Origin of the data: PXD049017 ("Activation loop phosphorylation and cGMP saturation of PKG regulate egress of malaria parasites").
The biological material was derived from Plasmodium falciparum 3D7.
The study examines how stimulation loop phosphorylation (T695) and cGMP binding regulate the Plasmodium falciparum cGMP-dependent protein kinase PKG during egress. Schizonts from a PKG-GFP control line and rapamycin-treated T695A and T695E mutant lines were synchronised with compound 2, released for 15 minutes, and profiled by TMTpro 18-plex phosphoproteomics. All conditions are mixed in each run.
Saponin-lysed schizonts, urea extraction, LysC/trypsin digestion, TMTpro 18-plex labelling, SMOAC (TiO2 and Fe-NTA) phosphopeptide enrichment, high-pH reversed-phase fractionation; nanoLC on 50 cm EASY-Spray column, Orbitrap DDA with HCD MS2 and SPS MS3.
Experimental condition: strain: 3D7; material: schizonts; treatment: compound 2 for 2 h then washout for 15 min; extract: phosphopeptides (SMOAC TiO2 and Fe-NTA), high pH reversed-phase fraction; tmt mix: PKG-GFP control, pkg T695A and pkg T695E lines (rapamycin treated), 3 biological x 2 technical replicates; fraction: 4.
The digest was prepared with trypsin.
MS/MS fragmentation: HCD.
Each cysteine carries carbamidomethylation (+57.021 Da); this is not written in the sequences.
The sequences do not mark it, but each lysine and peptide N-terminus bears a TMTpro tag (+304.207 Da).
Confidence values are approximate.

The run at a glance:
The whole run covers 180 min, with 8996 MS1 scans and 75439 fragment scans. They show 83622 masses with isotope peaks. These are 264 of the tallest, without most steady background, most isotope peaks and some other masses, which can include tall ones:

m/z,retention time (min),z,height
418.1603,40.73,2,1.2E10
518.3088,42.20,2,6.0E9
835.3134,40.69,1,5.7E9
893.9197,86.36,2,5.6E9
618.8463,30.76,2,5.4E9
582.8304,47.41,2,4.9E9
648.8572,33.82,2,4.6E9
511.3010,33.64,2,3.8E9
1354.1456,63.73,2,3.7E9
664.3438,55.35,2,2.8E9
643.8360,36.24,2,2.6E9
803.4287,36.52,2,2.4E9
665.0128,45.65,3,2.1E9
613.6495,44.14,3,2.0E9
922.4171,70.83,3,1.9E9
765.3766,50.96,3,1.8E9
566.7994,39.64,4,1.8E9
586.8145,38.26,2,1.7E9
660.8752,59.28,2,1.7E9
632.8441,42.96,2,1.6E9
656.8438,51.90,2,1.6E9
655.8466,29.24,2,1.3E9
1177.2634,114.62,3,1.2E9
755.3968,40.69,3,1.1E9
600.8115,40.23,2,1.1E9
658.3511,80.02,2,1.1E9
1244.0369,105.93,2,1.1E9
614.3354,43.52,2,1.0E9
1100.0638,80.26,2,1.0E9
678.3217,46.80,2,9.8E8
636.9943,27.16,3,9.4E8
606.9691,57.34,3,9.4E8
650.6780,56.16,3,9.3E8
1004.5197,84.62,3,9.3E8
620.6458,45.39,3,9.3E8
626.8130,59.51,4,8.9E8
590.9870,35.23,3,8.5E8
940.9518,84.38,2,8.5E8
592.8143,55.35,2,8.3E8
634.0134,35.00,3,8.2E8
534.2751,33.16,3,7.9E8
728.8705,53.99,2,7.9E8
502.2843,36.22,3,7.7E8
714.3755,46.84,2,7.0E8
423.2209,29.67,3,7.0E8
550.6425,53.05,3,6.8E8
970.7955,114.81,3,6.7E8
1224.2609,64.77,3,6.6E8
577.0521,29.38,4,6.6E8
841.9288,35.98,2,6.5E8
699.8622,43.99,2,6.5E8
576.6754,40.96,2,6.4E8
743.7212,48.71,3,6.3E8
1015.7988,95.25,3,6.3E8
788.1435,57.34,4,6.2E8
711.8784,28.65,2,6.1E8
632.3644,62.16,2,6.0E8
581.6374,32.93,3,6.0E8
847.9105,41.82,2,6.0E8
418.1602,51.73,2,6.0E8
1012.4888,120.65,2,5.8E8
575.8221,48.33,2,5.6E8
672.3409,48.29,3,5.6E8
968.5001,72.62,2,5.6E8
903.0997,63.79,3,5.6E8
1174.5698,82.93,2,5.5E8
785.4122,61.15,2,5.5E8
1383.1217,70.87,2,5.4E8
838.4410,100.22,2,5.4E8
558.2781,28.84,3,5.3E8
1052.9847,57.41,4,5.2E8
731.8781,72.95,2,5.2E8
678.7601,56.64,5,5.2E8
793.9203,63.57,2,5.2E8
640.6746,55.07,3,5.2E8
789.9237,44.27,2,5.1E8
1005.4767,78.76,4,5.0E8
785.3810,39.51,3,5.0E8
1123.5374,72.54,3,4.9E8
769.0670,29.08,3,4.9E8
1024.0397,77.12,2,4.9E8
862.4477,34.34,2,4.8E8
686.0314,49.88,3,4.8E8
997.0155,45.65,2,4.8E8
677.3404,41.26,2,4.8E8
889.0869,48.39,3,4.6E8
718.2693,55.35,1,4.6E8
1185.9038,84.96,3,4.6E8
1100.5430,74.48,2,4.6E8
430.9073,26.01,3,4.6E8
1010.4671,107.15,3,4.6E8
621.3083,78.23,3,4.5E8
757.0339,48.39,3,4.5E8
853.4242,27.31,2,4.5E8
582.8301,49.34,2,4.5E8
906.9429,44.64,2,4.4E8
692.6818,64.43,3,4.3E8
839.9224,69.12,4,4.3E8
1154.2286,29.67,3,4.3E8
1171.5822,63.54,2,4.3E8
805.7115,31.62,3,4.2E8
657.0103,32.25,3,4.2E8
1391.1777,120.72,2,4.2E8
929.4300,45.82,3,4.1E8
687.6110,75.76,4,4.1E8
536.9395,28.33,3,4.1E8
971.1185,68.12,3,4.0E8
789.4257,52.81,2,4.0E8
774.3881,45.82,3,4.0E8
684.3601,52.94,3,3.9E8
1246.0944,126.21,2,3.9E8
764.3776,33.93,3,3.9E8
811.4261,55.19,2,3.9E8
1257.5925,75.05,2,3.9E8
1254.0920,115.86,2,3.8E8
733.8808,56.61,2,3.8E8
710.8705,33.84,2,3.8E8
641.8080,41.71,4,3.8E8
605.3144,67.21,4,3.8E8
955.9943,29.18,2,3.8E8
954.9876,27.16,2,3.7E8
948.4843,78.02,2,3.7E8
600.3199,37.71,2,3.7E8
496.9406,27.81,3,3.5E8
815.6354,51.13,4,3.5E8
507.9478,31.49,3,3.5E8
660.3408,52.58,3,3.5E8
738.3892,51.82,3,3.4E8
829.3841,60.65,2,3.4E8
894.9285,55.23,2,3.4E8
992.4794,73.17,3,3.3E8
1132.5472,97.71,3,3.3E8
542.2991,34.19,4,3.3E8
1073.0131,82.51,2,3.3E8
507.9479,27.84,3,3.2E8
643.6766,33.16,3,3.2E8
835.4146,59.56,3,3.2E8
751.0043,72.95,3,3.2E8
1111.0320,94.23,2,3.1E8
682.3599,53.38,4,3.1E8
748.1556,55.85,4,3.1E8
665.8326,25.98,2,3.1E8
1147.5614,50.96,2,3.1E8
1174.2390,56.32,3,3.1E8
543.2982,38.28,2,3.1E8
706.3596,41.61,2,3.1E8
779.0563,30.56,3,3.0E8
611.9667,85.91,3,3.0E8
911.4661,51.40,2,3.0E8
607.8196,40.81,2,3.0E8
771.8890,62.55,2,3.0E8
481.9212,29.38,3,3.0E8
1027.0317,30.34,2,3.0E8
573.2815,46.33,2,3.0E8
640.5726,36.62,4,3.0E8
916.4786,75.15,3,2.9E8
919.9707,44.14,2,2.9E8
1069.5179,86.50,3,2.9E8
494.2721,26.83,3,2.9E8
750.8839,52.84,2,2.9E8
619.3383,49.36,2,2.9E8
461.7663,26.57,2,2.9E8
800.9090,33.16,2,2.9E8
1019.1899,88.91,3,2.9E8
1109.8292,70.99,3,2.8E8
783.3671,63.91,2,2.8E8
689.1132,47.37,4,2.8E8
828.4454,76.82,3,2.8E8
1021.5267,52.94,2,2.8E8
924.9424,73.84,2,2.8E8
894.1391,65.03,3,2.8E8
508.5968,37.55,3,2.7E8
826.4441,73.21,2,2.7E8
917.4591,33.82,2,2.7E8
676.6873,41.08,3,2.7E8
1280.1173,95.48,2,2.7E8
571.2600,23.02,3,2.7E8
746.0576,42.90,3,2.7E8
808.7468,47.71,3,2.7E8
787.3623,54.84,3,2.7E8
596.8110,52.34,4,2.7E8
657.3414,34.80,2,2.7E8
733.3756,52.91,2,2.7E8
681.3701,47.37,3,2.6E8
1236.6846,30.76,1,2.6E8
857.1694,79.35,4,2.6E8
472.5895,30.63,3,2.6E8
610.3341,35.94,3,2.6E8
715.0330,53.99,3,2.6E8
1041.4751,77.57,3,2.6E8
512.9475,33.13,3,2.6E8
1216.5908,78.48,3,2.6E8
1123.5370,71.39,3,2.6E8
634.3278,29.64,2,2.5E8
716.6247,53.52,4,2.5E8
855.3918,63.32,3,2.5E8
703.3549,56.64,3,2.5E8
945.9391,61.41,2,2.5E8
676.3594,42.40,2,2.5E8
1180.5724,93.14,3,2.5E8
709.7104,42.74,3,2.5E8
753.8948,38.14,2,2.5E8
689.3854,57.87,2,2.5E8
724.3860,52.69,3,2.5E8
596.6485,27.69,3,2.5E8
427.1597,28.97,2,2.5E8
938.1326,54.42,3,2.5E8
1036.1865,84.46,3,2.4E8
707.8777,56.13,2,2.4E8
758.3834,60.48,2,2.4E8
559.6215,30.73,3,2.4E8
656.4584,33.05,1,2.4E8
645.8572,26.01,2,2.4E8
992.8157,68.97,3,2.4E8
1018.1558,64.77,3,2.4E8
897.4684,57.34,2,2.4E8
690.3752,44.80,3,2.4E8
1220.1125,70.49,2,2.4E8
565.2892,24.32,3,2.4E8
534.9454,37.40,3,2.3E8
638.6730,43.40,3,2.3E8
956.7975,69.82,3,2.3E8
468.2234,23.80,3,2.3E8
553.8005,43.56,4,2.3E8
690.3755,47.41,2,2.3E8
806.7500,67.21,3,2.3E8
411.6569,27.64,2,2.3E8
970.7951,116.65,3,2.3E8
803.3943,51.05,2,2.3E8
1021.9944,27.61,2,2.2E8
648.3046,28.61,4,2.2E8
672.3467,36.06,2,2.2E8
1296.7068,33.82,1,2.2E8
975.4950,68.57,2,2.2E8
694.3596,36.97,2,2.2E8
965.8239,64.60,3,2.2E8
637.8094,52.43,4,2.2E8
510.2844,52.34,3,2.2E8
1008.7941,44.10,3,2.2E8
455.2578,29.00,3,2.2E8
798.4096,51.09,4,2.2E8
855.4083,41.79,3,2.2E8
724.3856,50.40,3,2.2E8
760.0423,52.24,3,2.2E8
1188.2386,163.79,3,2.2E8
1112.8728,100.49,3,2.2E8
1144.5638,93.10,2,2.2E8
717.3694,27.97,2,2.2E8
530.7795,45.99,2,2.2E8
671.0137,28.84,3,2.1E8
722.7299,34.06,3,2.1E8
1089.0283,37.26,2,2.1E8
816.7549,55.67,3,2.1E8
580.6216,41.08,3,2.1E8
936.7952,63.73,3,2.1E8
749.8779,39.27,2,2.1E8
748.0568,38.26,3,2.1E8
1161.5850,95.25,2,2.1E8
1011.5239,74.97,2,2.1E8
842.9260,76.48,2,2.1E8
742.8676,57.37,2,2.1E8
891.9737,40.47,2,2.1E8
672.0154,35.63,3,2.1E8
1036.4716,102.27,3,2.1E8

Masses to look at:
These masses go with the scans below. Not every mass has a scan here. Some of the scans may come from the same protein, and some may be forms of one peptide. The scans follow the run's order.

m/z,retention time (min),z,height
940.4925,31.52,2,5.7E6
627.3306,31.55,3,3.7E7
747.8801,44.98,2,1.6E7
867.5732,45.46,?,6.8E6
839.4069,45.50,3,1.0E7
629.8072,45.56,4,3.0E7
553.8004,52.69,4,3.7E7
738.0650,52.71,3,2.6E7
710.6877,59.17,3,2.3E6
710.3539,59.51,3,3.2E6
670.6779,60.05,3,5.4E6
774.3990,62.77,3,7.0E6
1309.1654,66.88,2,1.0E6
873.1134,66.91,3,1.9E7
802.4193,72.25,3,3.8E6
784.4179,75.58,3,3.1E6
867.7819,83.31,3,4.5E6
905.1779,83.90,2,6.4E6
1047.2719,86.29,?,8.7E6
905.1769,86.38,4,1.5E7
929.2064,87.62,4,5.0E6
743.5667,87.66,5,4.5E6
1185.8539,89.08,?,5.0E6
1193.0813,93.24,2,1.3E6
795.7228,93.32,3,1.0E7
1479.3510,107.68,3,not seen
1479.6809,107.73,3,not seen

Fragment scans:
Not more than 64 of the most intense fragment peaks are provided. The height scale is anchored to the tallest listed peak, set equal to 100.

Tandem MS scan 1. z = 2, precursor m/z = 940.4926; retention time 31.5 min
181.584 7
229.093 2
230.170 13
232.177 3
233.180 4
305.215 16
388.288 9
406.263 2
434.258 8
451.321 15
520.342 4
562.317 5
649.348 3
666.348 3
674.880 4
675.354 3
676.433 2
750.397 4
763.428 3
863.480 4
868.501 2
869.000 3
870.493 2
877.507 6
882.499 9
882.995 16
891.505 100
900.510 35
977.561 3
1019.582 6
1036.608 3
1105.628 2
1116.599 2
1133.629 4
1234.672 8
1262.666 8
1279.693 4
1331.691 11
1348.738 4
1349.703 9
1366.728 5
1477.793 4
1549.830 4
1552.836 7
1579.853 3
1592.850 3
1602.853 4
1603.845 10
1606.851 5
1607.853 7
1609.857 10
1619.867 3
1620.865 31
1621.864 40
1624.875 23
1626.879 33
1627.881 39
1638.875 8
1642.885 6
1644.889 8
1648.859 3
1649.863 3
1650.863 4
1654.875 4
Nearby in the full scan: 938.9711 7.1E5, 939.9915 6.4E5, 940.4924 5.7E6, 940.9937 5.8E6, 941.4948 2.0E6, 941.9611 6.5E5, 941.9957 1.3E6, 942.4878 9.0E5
Peak annotations:
| m/z | ion |
|---|---|
| 451.321 | y_1 +K |
| 434.258 | b_1 +E |
| 562.317 | b_2 +Q |
| 649.348 | b_3 +S |
| 750.397 | b_4 +T |
| 863.480 | b_5 +L |
| 1019.582 | b_6 +R |
| 1133.629 | b_7 +N |
| 1262.666 | b_8 +E |
| 520.342 | y_2-H3PO4 |
| 763.428 | y_4-H3PO4 |
| 674.880 | y_9-H3PO4²⁺ |
| 1116.599 | b_7-NH3 |
| 1331.691 | b_9-H3PO4 |
| 666.348 | b_9-H3PO4²⁺ |
| 406.263 | a_1 |
| 1105.628 | a_7 |
| 1234.672 | a_8 |
| 891.505 | precursor-H3PO4²⁺ |
| 305.215 | whole tag |
Likeliest peptide: EQSTLRNES(+79.97)K
How sure: secure, 99%

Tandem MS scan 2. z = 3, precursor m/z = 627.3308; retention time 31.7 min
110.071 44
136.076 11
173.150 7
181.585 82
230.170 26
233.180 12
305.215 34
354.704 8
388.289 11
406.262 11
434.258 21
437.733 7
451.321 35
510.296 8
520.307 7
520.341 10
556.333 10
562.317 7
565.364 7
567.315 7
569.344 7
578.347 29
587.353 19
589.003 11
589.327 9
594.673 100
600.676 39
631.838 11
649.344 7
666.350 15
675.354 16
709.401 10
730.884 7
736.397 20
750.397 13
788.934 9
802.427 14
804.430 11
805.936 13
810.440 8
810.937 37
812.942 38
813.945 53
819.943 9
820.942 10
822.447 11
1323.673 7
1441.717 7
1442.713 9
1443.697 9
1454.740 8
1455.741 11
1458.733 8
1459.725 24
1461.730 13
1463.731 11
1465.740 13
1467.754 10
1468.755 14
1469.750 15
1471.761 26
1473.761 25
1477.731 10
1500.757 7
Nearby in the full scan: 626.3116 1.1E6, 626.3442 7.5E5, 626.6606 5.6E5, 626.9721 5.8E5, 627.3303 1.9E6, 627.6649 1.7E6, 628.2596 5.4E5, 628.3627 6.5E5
The same neutral mass as scan 1, at another charge and at about the same time. Recurring here: scan 1's b_1, b_2, b_3, b_4 and y_1.
Peak annotations:
| m/z | ion |
|---|---|
| 451.321 | y_1 +K |
| 434.258 | b_1 +E |
| 562.317 | b_2 +Q |
| 649.344 | b_3 +S |
| 750.397 | b_4 +T |
| 510.296 | b_6²⁺ +LR |
| 567.315 | b_7²⁺ +N |
| 631.838 | b_8²⁺ +E |
| 520.341 | y_2-H3PO4 |
| 666.350 | b_9-H3PO4²⁺ |
| 406.262 | a_1 |
| 594.673 | precursor-H3PO4³⁺ |
| 305.215 | whole tag |
Likeliest peptide: EQSTLRNES(+79.97)K
How sure: secure, 99%

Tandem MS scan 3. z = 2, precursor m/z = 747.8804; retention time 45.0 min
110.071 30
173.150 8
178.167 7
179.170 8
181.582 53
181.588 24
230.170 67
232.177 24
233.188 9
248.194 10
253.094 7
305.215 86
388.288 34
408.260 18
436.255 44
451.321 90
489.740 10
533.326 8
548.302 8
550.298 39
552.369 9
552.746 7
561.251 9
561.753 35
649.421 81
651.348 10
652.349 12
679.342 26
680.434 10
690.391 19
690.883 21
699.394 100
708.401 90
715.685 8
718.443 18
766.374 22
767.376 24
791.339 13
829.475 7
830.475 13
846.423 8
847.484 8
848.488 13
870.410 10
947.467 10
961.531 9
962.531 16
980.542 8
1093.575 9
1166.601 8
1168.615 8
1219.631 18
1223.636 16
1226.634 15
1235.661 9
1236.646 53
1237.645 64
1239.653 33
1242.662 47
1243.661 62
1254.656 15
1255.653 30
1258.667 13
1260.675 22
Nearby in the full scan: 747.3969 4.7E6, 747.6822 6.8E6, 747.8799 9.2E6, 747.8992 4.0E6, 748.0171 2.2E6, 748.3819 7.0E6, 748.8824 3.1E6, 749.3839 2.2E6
Peak annotations:
| m/z | ion |
|---|---|
| 451.321 | y_1 +K |
| 552.369 | y_2 +T |
| 649.421 | y_3 +P |
| 436.255 | b_1 +M |
| 550.298 | b_2 +N |
| 679.342 | b_3 +E |
| 718.443 | y_4-H3PO4 |
| 847.484 | y_5-H3PO4 |
| 961.531 | y_6-H3PO4 |
| 408.260 | a_1 |
| 651.348 | a_3 |
| 305.215 | whole tag |
Likeliest peptide: MNES(+79.97)PTK
How sure: secure, 98%

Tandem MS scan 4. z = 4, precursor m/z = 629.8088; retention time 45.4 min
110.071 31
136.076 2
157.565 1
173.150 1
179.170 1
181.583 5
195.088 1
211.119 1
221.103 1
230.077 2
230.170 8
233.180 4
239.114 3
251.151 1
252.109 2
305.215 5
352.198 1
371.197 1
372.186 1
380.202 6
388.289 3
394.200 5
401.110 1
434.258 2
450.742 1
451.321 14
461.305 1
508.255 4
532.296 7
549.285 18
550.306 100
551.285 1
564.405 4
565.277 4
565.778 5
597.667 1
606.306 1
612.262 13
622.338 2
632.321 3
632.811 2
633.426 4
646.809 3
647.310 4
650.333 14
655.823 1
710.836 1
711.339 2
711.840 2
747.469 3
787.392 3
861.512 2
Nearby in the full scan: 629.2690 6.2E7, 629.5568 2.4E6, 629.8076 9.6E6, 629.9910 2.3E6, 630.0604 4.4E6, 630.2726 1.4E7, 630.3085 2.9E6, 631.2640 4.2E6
Peak annotations:
| m/z | ion |
|---|---|
| 451.321 | y_1 +K |
| 564.405 | y_2 +I |
| 434.258 | b_1 +E |
| 549.285 | b_2 +D |
| 650.333 | b_3 +T |
| 787.392 | b_4 +H |
| 394.200 | b_4²⁺ |
| 450.742 | b_5²⁺ +L |
| 508.255 | b_6²⁺ +D |
| 565.277 | b_7²⁺ +N |
| 646.809 | b_8²⁺ +Y |
| 710.836 | b_9²⁺ +Q |
| 633.426 | y_3-H3PO4 |
| 747.469 | y_4-H3PO4 |
| 861.512 | y_5-H3PO4 |
| 632.321 | b_3-H2O |
| 622.338 | a_3 |
| 352.198 | THL internal |
| 110.071 | Imm-H |
| 136.076 | Imm-Y |
| 305.215 | whole tag |
| 565.778 | b_7²⁺ isotope |
| 647.310 | b_8²⁺ isotope |
Likeliest peptide: EDTHLDNYQHNNS(+79.97)IK
How sure: secure, 99%

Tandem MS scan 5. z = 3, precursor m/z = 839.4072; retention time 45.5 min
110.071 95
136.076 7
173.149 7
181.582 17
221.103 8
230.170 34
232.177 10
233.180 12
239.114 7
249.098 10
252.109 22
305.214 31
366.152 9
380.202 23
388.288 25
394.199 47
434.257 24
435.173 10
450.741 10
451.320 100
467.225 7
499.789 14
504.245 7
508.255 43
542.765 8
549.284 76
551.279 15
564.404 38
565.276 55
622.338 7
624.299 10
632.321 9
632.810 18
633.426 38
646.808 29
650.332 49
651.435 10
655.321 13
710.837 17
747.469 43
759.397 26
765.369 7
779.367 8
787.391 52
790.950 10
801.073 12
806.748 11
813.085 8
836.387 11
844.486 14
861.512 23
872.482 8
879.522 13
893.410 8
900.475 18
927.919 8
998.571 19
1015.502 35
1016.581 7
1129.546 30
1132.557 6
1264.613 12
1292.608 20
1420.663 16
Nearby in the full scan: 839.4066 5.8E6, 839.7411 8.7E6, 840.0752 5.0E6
Same neutral mass as scan 4, at another charge and at about the same time. Shared peaks include scan 4's b_4²⁺, b_5²⁺, b_6²⁺, b_7²⁺, b_8²⁺, b_9²⁺, y_1 and y_2.
Peak annotations:
| m/z | ion |
|---|---|
| 451.320 | y_1 +K |
| 564.404 | y_2 +I |
| 434.257 | b_1 +E |
| 549.284 | b_2 +D |
| 650.332 | b_3 +T |
| 787.391 | b_4 +H |
| 394.199 | b_4²⁺ |
| 900.475 | b_5 +L |
| 450.741 | b_5²⁺ |
| 1015.502 | b_6 +D |
| 508.255 | b_6²⁺ |
| 1129.546 | b_7 +N |
| 565.276 | b_7²⁺ |
| 1292.608 | b_8 +Y |
| 646.808 | b_8²⁺ |
| 1420.663 | b_9 +Q |
| 710.837 | b_9²⁺ |
| 779.367 | b_10²⁺ +H |
| 836.387 | b_11²⁺ +N |
| 893.410 | b_12²⁺ +N |
| 633.426 | y_3-H3PO4 |
| 747.469 | y_4-H3PO4 |
| 861.512 | y_5-H3PO4 |
| 998.571 | y_6-H3PO4 |
| 499.789 | y_6-H3PO4²⁺ |
| 632.321 | b_3-H2O |
| 927.919 | b_13-H3PO4²⁺ |
| 622.338 | a_3 |
| 759.397 | a_4 |
| 872.482 | a_5 |
| 1264.613 | a_8 |
| 806.748 | precursor-H3PO4³⁺ |
| 221.103 | TH-H2O internal |
| 239.114 | TH internal |
| 252.109 | HN internal |
| 366.152 | HNN internal |
| 467.225 | DTHL internal |
| 110.071 | Imm-H |
| 136.076 | Imm-Y |
| 305.214 | whole tag |
Likeliest peptide: EDTHLDNYQHNNS(+79.97)IK
How sure: secure, 99%

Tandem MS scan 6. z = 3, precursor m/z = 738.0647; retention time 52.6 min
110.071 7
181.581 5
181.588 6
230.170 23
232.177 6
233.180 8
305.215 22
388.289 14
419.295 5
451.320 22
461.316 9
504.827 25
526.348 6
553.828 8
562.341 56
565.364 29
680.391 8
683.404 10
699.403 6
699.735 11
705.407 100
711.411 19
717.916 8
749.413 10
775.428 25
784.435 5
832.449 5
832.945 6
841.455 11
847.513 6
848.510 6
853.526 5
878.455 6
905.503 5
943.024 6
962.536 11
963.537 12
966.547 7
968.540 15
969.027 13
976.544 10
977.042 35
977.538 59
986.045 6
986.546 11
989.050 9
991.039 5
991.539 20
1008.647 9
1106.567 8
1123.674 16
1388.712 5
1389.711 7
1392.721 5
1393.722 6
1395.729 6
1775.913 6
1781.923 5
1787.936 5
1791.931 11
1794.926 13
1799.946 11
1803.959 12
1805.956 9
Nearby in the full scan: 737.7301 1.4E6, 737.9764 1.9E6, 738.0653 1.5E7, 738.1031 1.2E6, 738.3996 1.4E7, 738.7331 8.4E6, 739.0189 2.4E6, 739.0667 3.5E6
Peak annotations:
| m/z | ion |
|---|---|
| 451.320 | y_1 +K |
| 565.364 | y_2 +N |
| 680.391 | y_3 +D |
| 461.316 | b_1 +R |
| 1008.647 | b_3 +KD |
| 504.827 | b_3²⁺ |
| 1123.674 | b_4 +D |
| 562.341 | b_4²⁺ |
| 683.404 | b_6²⁺ +IE |
| 749.413 | y_4-H3PO4 |
| 878.455 | y_5-H3PO4 |
| 991.539 | y_6-H3PO4 |
| 1106.567 | y_7-H3PO4 |
| 553.828 | b_4-NH3²⁺ |
| 717.916 | b_7-H3PO4²⁺ |
| 775.428 | b_8-H3PO4²⁺ |
| 832.449 | b_9-H3PO4²⁺ |
| 705.407 | precursor-H3PO4³⁺ |
| 305.215 | whole tag |
| 832.945 | b_9-H3PO4²⁺ isotope |
Likeliest peptide: RKDDIES(+79.97)DNK
How sure: secure, 99%

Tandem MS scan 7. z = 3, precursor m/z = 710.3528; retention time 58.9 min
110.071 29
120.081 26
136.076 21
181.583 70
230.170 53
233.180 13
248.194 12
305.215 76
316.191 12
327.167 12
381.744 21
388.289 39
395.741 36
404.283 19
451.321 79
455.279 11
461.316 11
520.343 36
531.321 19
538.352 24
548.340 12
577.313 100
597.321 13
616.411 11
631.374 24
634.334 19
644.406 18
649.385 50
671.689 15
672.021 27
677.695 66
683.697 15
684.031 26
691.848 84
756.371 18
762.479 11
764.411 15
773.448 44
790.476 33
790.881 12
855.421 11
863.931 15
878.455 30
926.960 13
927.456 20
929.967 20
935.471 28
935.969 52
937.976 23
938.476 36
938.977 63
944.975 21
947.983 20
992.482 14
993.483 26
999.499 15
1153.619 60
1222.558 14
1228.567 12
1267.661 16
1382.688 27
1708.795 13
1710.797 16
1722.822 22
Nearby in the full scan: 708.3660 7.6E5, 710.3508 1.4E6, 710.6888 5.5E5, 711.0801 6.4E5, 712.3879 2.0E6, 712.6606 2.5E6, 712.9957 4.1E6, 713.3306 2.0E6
Peak annotations:
| m/z | ion |
|---|---|
| 451.321 | y_1 +K |
| 461.316 | b_1 +R |
| 790.476 | b_4 +SIE |
| 395.741 | b_4²⁺ |
| 1153.619 | b_7 +FTD |
| 577.313 | b_7²⁺ |
| 1267.661 | b_8 +N |
| 634.334 | b_8²⁺ |
| 1382.688 | b_9 +D |
| 691.848 | b_9²⁺ |
| 756.371 | b_10²⁺ +E |
| 649.385 | y_3-H3PO4 |
| 764.411 | y_4-H3PO4 |
| 878.455 | y_5-H3PO4 |
| 993.483 | y_6-H3PO4 |
| 531.321 | b_2-NH3 |
| 644.406 | b_3-NH3 |
| 773.448 | b_4-NH3 |
| 790.881 | b_11-H3PO4²⁺ |
| 762.479 | a_4 |
| 677.695 | precursor-H3PO4³⁺ |
| 120.081 | Imm-F |
| 305.215 | whole tag |
Likeliest peptide: RSIEFTDNDES(+79.97)K
How sure: secure, 99%

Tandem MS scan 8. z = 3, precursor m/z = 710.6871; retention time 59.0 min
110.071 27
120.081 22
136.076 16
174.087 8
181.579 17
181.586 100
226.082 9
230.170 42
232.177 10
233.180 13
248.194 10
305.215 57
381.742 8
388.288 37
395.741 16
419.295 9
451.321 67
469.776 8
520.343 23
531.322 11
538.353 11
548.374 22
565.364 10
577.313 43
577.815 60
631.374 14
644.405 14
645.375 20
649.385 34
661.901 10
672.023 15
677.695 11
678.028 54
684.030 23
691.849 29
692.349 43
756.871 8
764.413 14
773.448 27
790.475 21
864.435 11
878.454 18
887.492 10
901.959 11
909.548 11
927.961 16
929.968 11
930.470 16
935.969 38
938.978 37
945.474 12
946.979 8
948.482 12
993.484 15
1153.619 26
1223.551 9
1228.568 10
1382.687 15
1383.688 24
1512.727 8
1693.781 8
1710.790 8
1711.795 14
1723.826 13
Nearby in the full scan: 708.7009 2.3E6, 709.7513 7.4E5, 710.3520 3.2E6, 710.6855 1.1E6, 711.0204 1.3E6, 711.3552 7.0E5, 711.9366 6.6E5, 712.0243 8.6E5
Peak annotations:
| m/z | ion |
|---|---|
| 451.321 | y_1 +K |
| 790.475 | b_4 |
| 395.741 | b_4²⁺ |
| 1153.619 | b_7 +FTD |
| 577.313 | b_7²⁺ |
| 1382.687 | b_9 +ND |
| 691.849 | b_9²⁺ |
| 649.385 | y_3-H3PO4 |
| 764.413 | y_4-H3PO4 |
| 878.454 | y_5-H3PO4 |
| 993.484 | y_6-H3PO4 |
| 531.322 | b_2-NH3 |
| 644.405 | b_3-NH3 |
| 773.448 | b_4-NH3 |
| 677.695 | precursor-H3PO4³⁺ |
| 120.081 | Imm-F |
| 305.215 | whole tag |
| 577.815 | b_7²⁺ isotope |
| 678.028 | precursor-H3PO4³⁺ isotope |
| 692.349 | b_9²⁺ isotope |
| 1383.688 | b_9 isotope |
Likeliest peptide: RSIEFTDNDES(+79.97)K isolated at M+1
How sure: secure, 99%

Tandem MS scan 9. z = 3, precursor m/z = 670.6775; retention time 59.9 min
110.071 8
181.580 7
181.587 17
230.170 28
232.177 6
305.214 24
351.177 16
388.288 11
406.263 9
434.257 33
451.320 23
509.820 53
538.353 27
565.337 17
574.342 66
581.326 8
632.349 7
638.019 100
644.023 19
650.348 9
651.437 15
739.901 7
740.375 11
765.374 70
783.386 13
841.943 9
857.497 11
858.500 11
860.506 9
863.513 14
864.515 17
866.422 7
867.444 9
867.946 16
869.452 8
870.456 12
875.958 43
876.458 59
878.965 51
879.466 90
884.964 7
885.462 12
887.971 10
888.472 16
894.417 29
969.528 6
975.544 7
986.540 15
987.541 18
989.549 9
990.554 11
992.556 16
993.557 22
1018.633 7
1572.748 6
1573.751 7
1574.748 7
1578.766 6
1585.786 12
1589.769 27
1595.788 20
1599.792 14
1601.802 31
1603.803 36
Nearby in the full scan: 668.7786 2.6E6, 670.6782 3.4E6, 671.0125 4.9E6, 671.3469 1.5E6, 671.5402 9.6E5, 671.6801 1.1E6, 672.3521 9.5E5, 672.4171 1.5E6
Peak annotations:
| m/z | ion |
|---|---|
| 451.320 | y_1 +K |
| 538.353 | y_2 +S |
| 651.437 | y_3 +L |
| 1018.633 | y_6 +PNR |
| 509.820 | y_6²⁺ |
| 574.342 | y_7²⁺ +E |
| 434.257 | b_1 +E |
| 581.326 | b_2 +F |
| 565.337 | y_7-H2O²⁺ |
| 739.901 | y_10-H3PO4²⁺ |
| 650.348 | b_3-H3PO4 |
| 765.374 | b_4-H3PO4 |
| 894.417 | b_5-H3PO4 |
| 406.263 | a_1 |
| 638.019 | precursor-H3PO4³⁺ |
| 305.214 | whole tag |
Likeliest peptide: EFS(+79.97)DEPNRLSK
How sure: secure, 99%

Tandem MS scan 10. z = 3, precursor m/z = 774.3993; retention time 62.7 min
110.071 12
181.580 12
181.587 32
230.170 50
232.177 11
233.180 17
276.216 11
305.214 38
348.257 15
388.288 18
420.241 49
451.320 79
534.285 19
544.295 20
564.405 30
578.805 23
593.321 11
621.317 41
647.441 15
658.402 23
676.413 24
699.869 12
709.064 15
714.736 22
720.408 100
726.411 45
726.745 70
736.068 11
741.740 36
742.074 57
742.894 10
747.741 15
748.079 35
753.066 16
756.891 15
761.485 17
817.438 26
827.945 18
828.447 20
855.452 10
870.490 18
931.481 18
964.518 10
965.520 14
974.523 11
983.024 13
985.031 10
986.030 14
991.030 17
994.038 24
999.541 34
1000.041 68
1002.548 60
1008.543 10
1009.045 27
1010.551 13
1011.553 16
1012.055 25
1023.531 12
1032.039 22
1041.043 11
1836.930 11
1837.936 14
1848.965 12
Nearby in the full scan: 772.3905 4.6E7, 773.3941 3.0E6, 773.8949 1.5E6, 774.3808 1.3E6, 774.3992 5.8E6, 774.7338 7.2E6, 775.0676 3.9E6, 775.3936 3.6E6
Peak annotations:
| m/z | ion |
|---|---|
| 451.320 | y_1 +K |
| 564.405 | y_2 +I |
| 420.241 | b_1 +D |
| 534.285 | b_2 +N |
| 621.317 | b_3 +S |
| 817.438 | b_5 +PV |
| 931.481 | b_6 +N |
| 544.295 | b_7²⁺ +R |
| 647.441 | y_3-CH4SO |
| 761.485 | y_4-CH4SO |
| 578.805 | b_8-H3PO4²⁺ |
| 699.869 | b_10-H3PO4²⁺ |
| 756.891 | b_11-H3PO4²⁺ |
| 593.321 | a_3 |
| 741.740 | precursor-H3PO4³⁺ |
| 753.066 | precursor-CH4SO³⁺ |
| 305.214 | whole tag |
| 742.074 | precursor-H3PO4³⁺ isotope |
Likeliest peptide: DNSPVNRS(+79.97)LENM(+15.99)IK
How sure: secure, 99%

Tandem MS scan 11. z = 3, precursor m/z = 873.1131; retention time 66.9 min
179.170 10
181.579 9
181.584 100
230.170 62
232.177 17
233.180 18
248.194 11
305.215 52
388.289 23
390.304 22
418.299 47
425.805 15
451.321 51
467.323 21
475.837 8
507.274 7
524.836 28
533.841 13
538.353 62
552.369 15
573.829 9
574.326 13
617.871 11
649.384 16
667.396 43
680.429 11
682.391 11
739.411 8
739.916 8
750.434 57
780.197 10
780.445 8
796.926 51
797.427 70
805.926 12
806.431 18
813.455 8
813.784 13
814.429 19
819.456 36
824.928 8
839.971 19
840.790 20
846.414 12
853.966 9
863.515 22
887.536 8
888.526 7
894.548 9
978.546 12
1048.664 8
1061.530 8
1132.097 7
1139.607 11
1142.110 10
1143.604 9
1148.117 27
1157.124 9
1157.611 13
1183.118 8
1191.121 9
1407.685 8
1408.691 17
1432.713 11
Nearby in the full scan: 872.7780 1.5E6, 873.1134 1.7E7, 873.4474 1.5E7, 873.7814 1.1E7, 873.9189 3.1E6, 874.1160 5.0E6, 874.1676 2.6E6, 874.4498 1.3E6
Peak annotations:
| m/z | ion |
|---|---|
| 451.321 | y_1 +K |
| 538.353 | y_2 +S |
| 667.396 | y_3 +E |
| 814.429 | y_4 +M(+15.99) |
| 418.299 | b_1 +I |
| 425.805 | b_2²⁺ +K |
| 573.829 | b_4²⁺ +T(+79.97)D |
| 649.384 | y_3-H2O |
| 750.434 | y_4-CH4SO |
| 863.515 | y_5-CH4SO |
| 978.546 | y_6-CH4SO |
| 467.323 | b_3-H3PO4²⁺ |
| 1048.664 | b_4-H3PO4 |
| 524.836 | b_4-H3PO4²⁺ |
| 617.871 | b_6-H3PO4²⁺ |
| 682.391 | b_7-H3PO4²⁺ |
| 739.411 | b_8-H3PO4²⁺ |
| 796.926 | b_9-H3PO4²⁺ |
| 390.304 | a_1 |
| 305.215 | whole tag |
| 739.916 | b_8-H3PO4²⁺ isotope |
| 797.427 | b_9-H3PO4²⁺ isotope |
Likeliest peptide: IKT(+79.97)DGEENDIM(+15.99)ESK
How sure: secure, 99%

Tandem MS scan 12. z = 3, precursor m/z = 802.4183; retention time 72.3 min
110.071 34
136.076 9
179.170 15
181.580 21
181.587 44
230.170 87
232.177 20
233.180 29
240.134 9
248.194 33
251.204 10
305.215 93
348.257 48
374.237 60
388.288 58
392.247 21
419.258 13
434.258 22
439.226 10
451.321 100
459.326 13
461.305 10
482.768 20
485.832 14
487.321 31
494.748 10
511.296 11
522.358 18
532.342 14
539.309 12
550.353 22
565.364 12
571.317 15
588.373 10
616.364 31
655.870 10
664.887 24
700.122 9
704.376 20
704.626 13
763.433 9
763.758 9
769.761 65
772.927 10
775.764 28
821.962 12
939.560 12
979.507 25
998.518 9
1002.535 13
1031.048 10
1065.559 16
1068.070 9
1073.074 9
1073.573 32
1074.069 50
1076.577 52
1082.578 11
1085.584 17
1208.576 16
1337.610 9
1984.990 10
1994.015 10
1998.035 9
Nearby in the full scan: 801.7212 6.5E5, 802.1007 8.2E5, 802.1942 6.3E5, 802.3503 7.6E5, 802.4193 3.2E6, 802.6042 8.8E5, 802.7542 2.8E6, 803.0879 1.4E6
Peak annotations:
| m/z | ion |
|---|---|
| 451.321 | y_1 +K |
| 485.832 | y_3²⁺ +SK |
| 550.353 | y_4²⁺ +E |
| 664.887 | y_6²⁺ +ND |
| 772.927 | y_8²⁺ +TD |
| 487.321 | b_2-H3PO4 |
| 616.364 | b_3-H3PO4 |
| 763.433 | b_4-H3PO4 |
| 979.507 | b_6-H3PO4 |
| 1208.576 | b_8-H3PO4 |
| 1337.610 | b_9-H3PO4 |
| 769.761 | precursor-H3PO4³⁺ |
| 305.215 | whole tag |
Likeliest peptide: S(+79.97)IEFTDNDESKK
How sure: secure, 99%

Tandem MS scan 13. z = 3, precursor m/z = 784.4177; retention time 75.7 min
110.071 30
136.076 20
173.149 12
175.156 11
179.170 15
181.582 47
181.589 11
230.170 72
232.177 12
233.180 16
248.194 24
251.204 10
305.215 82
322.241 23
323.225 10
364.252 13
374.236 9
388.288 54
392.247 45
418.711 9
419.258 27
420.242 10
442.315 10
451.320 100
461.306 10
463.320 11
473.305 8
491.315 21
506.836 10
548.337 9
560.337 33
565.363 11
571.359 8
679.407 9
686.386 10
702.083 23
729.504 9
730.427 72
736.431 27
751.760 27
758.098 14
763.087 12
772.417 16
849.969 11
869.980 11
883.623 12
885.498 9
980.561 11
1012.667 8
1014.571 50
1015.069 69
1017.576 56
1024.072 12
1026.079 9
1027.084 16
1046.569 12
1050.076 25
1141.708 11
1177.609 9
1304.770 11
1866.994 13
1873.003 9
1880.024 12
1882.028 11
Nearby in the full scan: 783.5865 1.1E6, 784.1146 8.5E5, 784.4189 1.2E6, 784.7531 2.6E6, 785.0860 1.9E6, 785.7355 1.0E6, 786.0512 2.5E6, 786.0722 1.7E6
Peak annotations:
| m/z | ion |
|---|---|
| 451.320 | y_1 +K |
| 883.623 | y_2 +K |
| 442.315 | y_2²⁺ |
| 1012.667 | y_3 +E |
| 506.836 | y_3²⁺ |
| 1141.708 | y_4 +E |
| 571.359 | y_4²⁺ |
| 1304.770 | y_5 +Y |
| 392.247 | b_1 +S |
| 491.315 | b_2 +V |
| 473.305 | b_2-H2O |
| 560.337 | b_3-H3PO4 |
| 364.252 | a_1 |
| 463.320 | a_2 |
| 751.760 | precursor-H3PO4³⁺ |
| 763.087 | precursor-CH4SO³⁺ |
| 136.076 | Imm-Y |
| 305.215 | whole tag |
Likeliest peptide: SVS(+79.97)M(+15.99)ELYEEKK
How sure: secure, 99%

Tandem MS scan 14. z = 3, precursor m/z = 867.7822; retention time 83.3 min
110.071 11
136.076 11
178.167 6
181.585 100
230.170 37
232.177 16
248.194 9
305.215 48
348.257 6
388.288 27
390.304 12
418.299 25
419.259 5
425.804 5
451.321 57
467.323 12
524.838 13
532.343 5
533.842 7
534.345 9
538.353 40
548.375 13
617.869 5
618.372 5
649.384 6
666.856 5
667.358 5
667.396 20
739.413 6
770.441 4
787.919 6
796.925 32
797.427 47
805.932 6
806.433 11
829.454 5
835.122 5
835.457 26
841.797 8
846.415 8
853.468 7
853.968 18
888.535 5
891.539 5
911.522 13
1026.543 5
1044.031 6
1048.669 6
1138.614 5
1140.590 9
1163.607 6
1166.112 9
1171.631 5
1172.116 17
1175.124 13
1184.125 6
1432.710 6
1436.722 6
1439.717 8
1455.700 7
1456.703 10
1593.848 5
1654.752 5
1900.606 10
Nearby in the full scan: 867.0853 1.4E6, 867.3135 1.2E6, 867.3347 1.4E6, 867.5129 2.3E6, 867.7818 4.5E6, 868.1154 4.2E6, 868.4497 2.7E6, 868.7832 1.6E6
Compared with scan 11, this peptide measures about 15.99 Da lighter. Shared peaks include scan 11's b_1, b_2²⁺, y_1, y_2 and y_3.
Peak annotations:
| m/z | ion |
|---|---|
| 451.321 | y_1 +K |
| 538.353 | y_2 +S |
| 667.396 | y_3 +E |
| 911.522 | y_5 +IM |
| 1026.543 | y_6 +D |
| 1140.590 | y_7 +N |
| 1455.700 | y_10 +GEE |
| 418.299 | b_1 +I |
| 425.804 | b_2²⁺ +K |
| 666.856 | b_6²⁺ |
| 649.384 | y_3-H2O |
| 467.323 | b_3-H3PO4²⁺ |
| 1048.669 | b_4-H3PO4 |
| 524.838 | b_4-H3PO4²⁺ |
| 617.869 | b_6-H3PO4²⁺ |
| 739.413 | b_8-H3PO4²⁺ |
| 796.925 | b_9-H3PO4²⁺ |
| 853.468 | b_10-H3PO4²⁺ |
| 390.304 | a_1 |
| 835.122 | precursor-H3PO4³⁺ |
| 305.215 | whole tag |
| 618.372 | b_6-H3PO4²⁺ isotope |
| 667.358 | b_6²⁺ isotope |
| 797.427 | b_9-H3PO4²⁺ isotope |
| 1456.703 | y_10 isotope |
Likeliest peptide: IKT(+79.97)DGEENDIMESK
How sure: secure, 99%

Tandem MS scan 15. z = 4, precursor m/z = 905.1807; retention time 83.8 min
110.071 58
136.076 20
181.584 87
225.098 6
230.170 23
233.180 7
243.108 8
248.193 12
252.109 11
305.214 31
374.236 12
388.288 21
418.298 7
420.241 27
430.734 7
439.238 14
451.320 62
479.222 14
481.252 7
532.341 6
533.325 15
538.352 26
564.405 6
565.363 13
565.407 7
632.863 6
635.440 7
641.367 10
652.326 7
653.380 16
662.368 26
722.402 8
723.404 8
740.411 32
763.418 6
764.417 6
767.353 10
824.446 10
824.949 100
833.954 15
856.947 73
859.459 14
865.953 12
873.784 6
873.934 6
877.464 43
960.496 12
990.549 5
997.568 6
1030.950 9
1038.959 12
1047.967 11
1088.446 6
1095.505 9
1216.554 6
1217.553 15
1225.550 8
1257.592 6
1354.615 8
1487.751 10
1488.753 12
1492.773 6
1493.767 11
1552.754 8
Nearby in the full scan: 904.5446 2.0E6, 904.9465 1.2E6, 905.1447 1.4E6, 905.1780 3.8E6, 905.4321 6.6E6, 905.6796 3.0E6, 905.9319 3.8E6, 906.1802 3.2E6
Peak annotations:
| m/z | ion |
|---|---|
| 451.320 | y_1 +K |
| 538.352 | y_2 +S |
| 653.380 | y_3 +D |
| 740.411 | y_4 +S |
| 439.238 | y_5²⁺ +H |
| 990.549 | y_6 +I |
| 420.241 | b_1 +D |
| 533.325 | b_2 +I |
| 662.368 | b_3 +E |
| 763.418 | b_4 +T |
| 877.464 | b_5 +N |
| 722.402 | y_4-H2O |
| 960.496 | b_6-H3PO4 |
| 110.071 | Imm-H |
| 136.076 | Imm-Y |
| 305.214 | whole tag |
Likeliest peptide: DIETNT(+79.97)YDDINHNEDIQNVIHSDSK
How sure: favoured, 75%
Competing matches: DIETNTY(+79.97)DDINHNEDIQNVIHSDSK (outside chance, 15%)
The peaks do not settle the modification site.

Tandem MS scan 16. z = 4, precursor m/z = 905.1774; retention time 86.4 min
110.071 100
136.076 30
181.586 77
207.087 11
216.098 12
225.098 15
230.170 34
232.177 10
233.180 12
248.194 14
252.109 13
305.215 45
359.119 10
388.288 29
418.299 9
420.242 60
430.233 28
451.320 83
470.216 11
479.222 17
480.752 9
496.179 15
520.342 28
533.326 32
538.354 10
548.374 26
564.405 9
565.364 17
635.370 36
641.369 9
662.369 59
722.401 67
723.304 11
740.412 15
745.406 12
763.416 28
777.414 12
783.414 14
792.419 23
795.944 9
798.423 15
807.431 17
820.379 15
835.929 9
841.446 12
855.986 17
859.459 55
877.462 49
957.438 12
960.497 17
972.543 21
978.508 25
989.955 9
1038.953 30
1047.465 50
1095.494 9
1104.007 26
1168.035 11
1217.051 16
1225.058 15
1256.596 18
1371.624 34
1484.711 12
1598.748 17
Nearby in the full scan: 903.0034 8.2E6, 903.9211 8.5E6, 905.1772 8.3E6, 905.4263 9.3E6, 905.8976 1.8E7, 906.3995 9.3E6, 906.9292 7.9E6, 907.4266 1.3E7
Peak annotations:
| m/z | ion |
|---|---|
| 451.320 | y_1 +K |
| 820.379 | y_4 +SDS(+79.97) |
| 957.438 | y_5 +H |
| 479.222 | y_5²⁺ |
| 420.242 | b_1 +D |
| 533.326 | b_2 +I |
| 662.369 | b_3 +E |
| 763.416 | b_4 +T |
| 877.462 | b_5 +N |
| 978.508 | b_6 +T |
| 1256.596 | b_8 +YD |
| 1371.624 | b_9 +D |
| 1484.711 | b_10 +I |
| 1598.748 | b_11 +N |
| 989.955 | b_14²⁺ +HNE |
| 1047.465 | b_15²⁺ +D |
| 1104.007 | b_16²⁺ +I |
| 1168.035 | b_17²⁺ +Q |
| 1225.058 | b_18²⁺ +N |
| 520.342 | y_2-H3PO4 |
| 635.370 | y_3-H3PO4 |
| 722.401 | y_4-H3PO4 |
| 430.233 | y_5-H3PO4²⁺ |
| 470.216 | y_5-H2O²⁺ |
| 972.543 | y_6-H3PO4 |
| 745.406 | b_4-H2O |
| 960.497 | b_6-H2O |
| 1038.953 | b_15-NH3²⁺ |
| 1095.494 | b_16-NH3²⁺ |
| 207.087 | HS-H2O internal |
| 216.098 | TN internal |
| 225.098 | HS internal |
| 252.109 | NH internal |
| 359.119 | NED internal |
| 496.179 | HNED internal |
| 110.071 | Imm-H |
| 136.076 | Imm-Y |
| 305.215 | whole tag |
Likeliest peptide: DIETNTYDDINHNEDIQNVIHSDS(+79.97)K
How sure: probable, 95%

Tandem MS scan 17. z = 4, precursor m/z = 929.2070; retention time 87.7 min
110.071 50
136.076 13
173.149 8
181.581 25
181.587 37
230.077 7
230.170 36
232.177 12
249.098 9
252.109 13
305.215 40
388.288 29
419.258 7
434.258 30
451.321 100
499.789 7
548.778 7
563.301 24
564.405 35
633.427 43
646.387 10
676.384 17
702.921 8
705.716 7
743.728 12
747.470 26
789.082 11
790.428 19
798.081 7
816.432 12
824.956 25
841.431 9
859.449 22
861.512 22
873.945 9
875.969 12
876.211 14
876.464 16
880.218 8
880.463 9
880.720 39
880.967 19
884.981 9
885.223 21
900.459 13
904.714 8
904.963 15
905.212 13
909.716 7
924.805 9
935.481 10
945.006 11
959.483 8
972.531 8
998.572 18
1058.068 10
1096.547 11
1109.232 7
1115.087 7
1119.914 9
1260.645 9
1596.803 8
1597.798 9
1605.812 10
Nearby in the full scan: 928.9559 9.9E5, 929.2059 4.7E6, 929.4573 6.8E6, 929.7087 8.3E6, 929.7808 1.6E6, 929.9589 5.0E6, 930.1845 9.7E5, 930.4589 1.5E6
Against scan 4, the neutral mass is about 1197.59 Da heavier. The peaks in common include scan 4's b_1, y_1 and y_2.
Peak annotations:
| m/z | ion |
|---|---|
| 451.321 | y_1 +K |
| 564.405 | y_2 +I |
| 959.483 | y_5 +NNS(+79.97) |
| 1096.547 | y_6 +H |
| 548.778 | y_6²⁺ |
| 434.258 | b_1 +E |
| 563.301 | b_2 +E |
| 676.384 | b_3 +I |
| 790.428 | b_4 +N |
| 816.432 | b_8²⁺ |
| 873.945 | b_9²⁺ +D |
| 633.427 | y_3-H3PO4 |
| 747.470 | y_4-H3PO4 |
| 861.512 | y_5-H3PO4 |
| 998.572 | y_6-H3PO4 |
| 499.789 | y_6-H3PO4²⁺ |
| 935.481 | y_13-H3PO4²⁺ |
| 859.449 | b_5-H3PO4 |
| 972.531 | b_6-H3PO4 |
| 702.921 | b_7-H3PO4²⁺ |
| 824.956 | b_9-H3PO4²⁺ |
| 1058.068 | b_13-H3PO4²⁺ |
| 1115.087 | b_14-H3PO4²⁺ |
| 1260.645 | b_16-H3PO4²⁺ |
| 904.714 | precursor-H3PO4⁴⁺ |
| 230.077 | DN internal |
| 252.109 | HN internal |
| 110.071 | Imm-H |
| 136.076 | Imm-Y |
| 305.215 | whole tag |
| 904.963 | precursor-H3PO4⁴⁺ isotope |
| 905.212 | precursor-H3PO4⁴⁺ 2nd isotope |
Likeliest peptide: EEINS(+79.97)IKEDTHLDNYQHNNS(+79.97)IK
How sure: secure, 99%

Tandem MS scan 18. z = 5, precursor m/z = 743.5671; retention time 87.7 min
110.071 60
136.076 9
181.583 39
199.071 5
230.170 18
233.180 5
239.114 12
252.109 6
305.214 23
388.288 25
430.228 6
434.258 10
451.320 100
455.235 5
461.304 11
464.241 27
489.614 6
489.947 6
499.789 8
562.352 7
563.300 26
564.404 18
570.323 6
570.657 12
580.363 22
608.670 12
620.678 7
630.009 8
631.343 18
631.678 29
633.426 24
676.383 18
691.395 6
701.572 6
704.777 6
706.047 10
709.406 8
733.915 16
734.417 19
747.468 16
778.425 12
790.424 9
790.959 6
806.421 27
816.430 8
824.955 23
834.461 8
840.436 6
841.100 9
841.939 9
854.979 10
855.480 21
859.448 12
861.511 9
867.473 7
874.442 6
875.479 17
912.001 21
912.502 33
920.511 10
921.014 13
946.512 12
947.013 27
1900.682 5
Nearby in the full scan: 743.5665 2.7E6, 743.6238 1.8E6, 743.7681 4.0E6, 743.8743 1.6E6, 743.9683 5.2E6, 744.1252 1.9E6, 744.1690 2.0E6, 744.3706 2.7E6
Same neutral mass as scan 17, in a different charge state and at about the same time. Recurring here: that scan's b_1, b_2, b_3, b_4, b_8²⁺, y_1 and y_2.
Peak annotations:
| m/z | ion |
|---|---|
| 451.320 | y_1 +K |
| 564.404 | y_2 +I |
| 434.258 | b_1 +E |
| 563.300 | b_2 +E |
| 676.383 | b_3 +I |
| 790.424 | b_4 +N |
| 816.430 | b_8²⁺ |
| 633.426 | y_3-H3PO4 |
| 747.468 | y_4-H3PO4 |
| 861.511 | y_5-H3PO4 |
| 499.789 | y_6-H3PO4²⁺ |
| 859.448 | b_5-H3PO4 |
| 824.955 | b_9-H3PO4²⁺ |
| 875.479 | b_10-H3PO4²⁺ |
| 778.425 | KEDT internal |
| 110.071 | Imm-H |
| 136.076 | Imm-Y |
| 305.214 | whole tag |
Likeliest peptide: EEINS(+79.97)IKEDTHLDNYQHNNS(+79.97)IK
How sure: secure, 98%

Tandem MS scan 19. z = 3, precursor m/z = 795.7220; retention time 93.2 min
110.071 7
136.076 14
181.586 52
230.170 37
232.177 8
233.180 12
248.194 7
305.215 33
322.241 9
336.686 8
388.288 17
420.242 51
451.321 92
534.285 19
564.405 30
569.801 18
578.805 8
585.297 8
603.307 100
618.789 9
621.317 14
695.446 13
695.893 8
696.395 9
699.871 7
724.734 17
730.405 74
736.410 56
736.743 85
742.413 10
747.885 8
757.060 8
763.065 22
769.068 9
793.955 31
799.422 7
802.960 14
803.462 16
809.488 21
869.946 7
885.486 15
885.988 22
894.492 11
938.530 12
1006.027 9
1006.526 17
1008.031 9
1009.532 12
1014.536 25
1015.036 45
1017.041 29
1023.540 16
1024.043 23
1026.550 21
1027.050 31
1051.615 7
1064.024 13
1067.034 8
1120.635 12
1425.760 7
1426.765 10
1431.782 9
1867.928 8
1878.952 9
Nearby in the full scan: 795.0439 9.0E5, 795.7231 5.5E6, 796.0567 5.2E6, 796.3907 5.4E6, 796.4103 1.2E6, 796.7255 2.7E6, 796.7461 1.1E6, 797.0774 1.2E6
Compared with scan 10, this peptide measures about 63.97 Da heavier. The peaks in common include scan 10's b_1, b_2, y_1 and y_2.
Peak annotations:
| m/z | ion |
|---|---|
| 451.321 | y_1 +K |
| 564.405 | y_2 +I |
| 695.446 | y_3 +M |
| 809.488 | y_4 +N |
| 938.530 | y_5 +E |
| 1051.615 | y_6 +L |
| 420.242 | b_1 +D |
| 534.285 | b_2 +N |
| 1120.635 | y_7-H3PO4 |
| 695.893 | y_9-H3PO4²⁺ |
| 793.955 | y_11-H3PO4²⁺ |
| 603.307 | b_3-H3PO4 |
| 799.422 | b_5-H3PO4 |
| 618.789 | b_8-H3PO4²⁺ |
| 763.065 | precursor-H3PO4³⁺ |
| 305.215 | whole tag |
| 696.395 | y_9-H3PO4²⁺ isotope |
Likeliest peptide: DNS(+79.97)PVNRS(+79.97)LENMIK
How sure: secure, 99%

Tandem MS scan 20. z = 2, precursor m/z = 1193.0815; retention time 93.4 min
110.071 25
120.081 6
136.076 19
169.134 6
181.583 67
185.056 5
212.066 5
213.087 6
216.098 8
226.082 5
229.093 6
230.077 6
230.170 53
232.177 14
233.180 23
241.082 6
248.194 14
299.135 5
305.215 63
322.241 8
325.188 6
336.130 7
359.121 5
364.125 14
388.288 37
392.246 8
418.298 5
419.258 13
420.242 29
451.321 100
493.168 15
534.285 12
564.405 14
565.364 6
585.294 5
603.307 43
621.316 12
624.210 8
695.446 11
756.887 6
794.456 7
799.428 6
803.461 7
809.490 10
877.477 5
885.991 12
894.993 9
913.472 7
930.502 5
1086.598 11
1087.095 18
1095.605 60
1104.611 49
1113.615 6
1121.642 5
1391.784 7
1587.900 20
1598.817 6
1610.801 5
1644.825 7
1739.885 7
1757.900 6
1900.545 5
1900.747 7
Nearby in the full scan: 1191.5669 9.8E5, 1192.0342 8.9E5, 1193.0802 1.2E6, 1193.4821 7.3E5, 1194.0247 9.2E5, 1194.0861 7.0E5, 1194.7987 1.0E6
The same neutral mass as scan 19, at another charge and at about the same time. The peaks in common include that scan's b_1, b_2, y_1, y_2, y_3 and y_4.
Peak annotations:
| m/z | ion |
|---|---|
| 451.321 | y_1 +K |
| 564.405 | y_2 +I |
| 695.446 | y_3 +M |
| 809.490 | y_4 +N |
| 420.242 | b_1 +D |
| 534.285 | b_2 +N |
| 603.307 | b_3-H3PO4 |
| 799.428 | b_5-H3PO4 |
| 913.472 | b_6-H3PO4 |
| 392.246 | a_1 |
| 364.125 | S(+79.97)PV internal |
| 305.215 | whole tag |
Likeliest peptide: DNS(+79.97)PVNRS(+79.97)LENMIK
How sure: secure, 99%

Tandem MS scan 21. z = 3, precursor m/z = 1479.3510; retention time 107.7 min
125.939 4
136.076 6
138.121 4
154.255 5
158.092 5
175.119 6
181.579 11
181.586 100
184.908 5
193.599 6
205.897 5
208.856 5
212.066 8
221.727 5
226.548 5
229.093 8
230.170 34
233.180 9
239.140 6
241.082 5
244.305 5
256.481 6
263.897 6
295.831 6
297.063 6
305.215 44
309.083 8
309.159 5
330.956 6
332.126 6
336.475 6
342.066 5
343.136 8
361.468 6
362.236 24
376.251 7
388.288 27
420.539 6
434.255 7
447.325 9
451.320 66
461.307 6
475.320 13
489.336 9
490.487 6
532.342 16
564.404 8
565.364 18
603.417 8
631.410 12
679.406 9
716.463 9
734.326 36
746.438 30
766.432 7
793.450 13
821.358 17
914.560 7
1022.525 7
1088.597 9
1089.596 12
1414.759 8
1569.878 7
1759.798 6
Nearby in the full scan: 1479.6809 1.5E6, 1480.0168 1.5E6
Peak annotations:
| m/z | ion |
|---|---|
| 451.320 | y_1 +K |
| 565.364 | y_2 +N |
| 679.406 | y_3 +N |
| 793.450 | y_4 +N |
| 1022.525 | y_6 +ND |
| 362.236 | b_1 +G |
| 475.320 | b_2 +L |
| 532.342 | b_3 +G |
| 631.410 | b_4 +V |
| 746.438 | b_5 +D |
| 1088.597 | b_8 +IND |
| 447.325 | a_2 |
| 603.417 | a_4 |
| 343.136 | NNN internal |
| 305.215 | whole tag |
| 1089.596 | b_8 isotope |
Likeliest peptide: GLGVDINDDRM(+15.99)TT(+79.97)NEILNEINNNNNNDNDNNNK isolated at M+1
How sure: uncertain, 40%
Competing matches: GLGVDINDDRM(+15.99)T(+79.97)TNEILNEINNNNNNDNDNNNK isolated at M+1 (outside chance, 35%); something else (outside chance, 25%)
The peaks do not settle the modification site.

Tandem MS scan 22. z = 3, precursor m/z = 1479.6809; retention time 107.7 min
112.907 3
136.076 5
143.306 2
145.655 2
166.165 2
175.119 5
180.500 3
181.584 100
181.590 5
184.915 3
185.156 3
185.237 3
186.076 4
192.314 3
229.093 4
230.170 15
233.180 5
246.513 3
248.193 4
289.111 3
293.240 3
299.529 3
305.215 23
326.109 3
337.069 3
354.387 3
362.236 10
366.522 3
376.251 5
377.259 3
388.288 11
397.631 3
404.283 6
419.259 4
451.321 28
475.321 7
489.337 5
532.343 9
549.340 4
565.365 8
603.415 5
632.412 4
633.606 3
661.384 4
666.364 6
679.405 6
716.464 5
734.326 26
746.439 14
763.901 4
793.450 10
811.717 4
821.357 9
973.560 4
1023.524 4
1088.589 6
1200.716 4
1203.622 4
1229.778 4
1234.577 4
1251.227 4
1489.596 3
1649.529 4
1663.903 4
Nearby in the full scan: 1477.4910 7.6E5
Peak annotations:
| m/z | ion |
|---|---|
| 451.321 | y_1 +K |
| 565.365 | y_2 +N |
| 679.405 | y_3 +N |
| 793.450 | y_4 +N |
| 362.236 | b_1 +G |
| 475.321 | b_2 +L |
| 532.343 | b_3 +G |
| 746.439 | b_5 +VD |
| 973.560 | b_7 +IN |
| 1088.589 | b_8 +D |
| 1203.622 | b_9 +D |
| 305.215 | whole tag |
Likeliest peptide: GLGVDINDDRM(+15.99)TT(+79.97)NEILNEINNNNNNDNDNNNK isolated at M+2
How sure: outside chance, 15%
Competing matches: GLGVDINDDRM(+15.99)T(+79.97)TNEILNEINNNNNNDNDNNNK isolated at M+2 (outside chance, 15%); GLGVDINDDRM(+15.99)T(+79.97)TNEILN(+0.98)EINNNNNNDNDNNNK isolated at M+1 (outside chance, 10%); GLGVDINDDRM(+15.99)T(+79.97)TNEILNEINNNNN(+0.98)NDNDNNNK isolated at M+1 (outside chance, 5%); something else (uncertain, 55%)

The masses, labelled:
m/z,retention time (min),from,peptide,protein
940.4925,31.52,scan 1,EQSTLRNES(+79.97)K,Merozoite organizing protein (Q8I2Y3)
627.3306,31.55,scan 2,EQSTLRNES(+79.97)K,Merozoite organizing protein (Q8I2Y3)
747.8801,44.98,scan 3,MNES(+79.97)PTK,RNA helicase (Q8I5A4)
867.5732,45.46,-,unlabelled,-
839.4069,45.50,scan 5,EDTHLDNYQHNNS(+79.97)IK,Merozoite organizing protein (Q8I2Y3)
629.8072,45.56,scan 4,EDTHLDNYQHNNS(+79.97)IK,Merozoite organizing protein (Q8I2Y3)
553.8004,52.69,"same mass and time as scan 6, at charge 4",RKDDIES(+79.97)DNK,RNA helicase (Q8I5A4)
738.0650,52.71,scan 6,RKDDIES(+79.97)DNK,RNA helicase (Q8I5A4)
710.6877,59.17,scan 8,RSIEFTDNDES(+79.97)K isolated at M+1,RNA helicase (Q8I5A4)
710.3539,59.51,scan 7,RSIEFTDNDES(+79.97)K,RNA helicase (Q8I5A4)
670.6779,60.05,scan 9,EFS(+79.97)DEPNRLSK,Merozoite organizing protein (Q8I2Y3)
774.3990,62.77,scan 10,DNSPVNRS(+79.97)LENM(+15.99)IK,Merozoite organizing protein (Q8I2Y3)
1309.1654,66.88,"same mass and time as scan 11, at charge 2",IKT(+79.97)DGEENDIM(+15.99)ESK,RNA helicase (Q8I5A4)
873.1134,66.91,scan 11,IKT(+79.97)DGEENDIM(+15.99)ESK,RNA helicase (Q8I5A4)
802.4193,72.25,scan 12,S(+79.97)IEFTDNDESKK,RNA helicase (Q8I5A4)
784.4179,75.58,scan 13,SVS(+79.97)M(+15.99)ELYEEKK,Merozoite organizing protein (Q8I2Y3)
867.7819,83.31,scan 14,IKT(+79.97)DGEENDIMESK,RNA helicase (Q8I5A4)
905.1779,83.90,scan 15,DIETNT(+79.97)YDDINHNEDIQNVIHSDSK (site uncertain),Merozoite organizing protein (Q8I2Y3)
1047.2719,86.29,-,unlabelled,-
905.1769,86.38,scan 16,DIETNTYDDINHNEDIQNVIHSDS(+79.97)K,Merozoite organizing protein (Q8I2Y3)
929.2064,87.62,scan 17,EEINS(+79.97)IKEDTHLDNYQHNNS(+79.97)IK,Merozoite organizing protein (Q8I2Y3)
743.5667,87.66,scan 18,EEINS(+79.97)IKEDTHLDNYQHNNS(+79.97)IK,Merozoite organizing protein (Q8I2Y3)
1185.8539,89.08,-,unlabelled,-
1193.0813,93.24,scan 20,DNS(+79.97)PVNRS(+79.97)LENMIK,Merozoite organizing protein (Q8I2Y3)
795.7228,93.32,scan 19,DNS(+79.97)PVNRS(+79.97)LENMIK,Merozoite organizing protein (Q8I2Y3)
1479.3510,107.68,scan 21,GLGVDINDDRM(+15.99)TT(+79.97)NEILNEINNNNNNDNDNNNK isolated at M+1 (only a guess),"Merozoite organizing protein (Q8I2Y3), if the peptide is right"
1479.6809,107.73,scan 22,GLGVDINDDRM(+15.99)TT(+79.97)NEILNEINNNNNNDNDNNNK isolated at M+2 (only a guess),"Merozoite organizing protein (Q8I2Y3), if the peptide is right"

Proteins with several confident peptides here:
- Scans 1, 2, 4, 5, 9, 10, 13, 15, 16, 17, 18, 19 and 20: 7 peptides of Merozoite organizing protein (PF3D7_0917000, Q8I2Y3). These scans cover residues 407-417, 741-751, 1594-1607, 1635-1659 and 1719-1750 of its 1826 residues. Scans 21 and 22 may belong here too.
- Scans 3, 6, 7, 8, 11, 12 and 14: 5 peptides of RNA helicase (PF3D7_1231600, Q8I5A4). These scans cover residues 10-22, 24-37, 214-220 and 225-234 of its 1168 residues.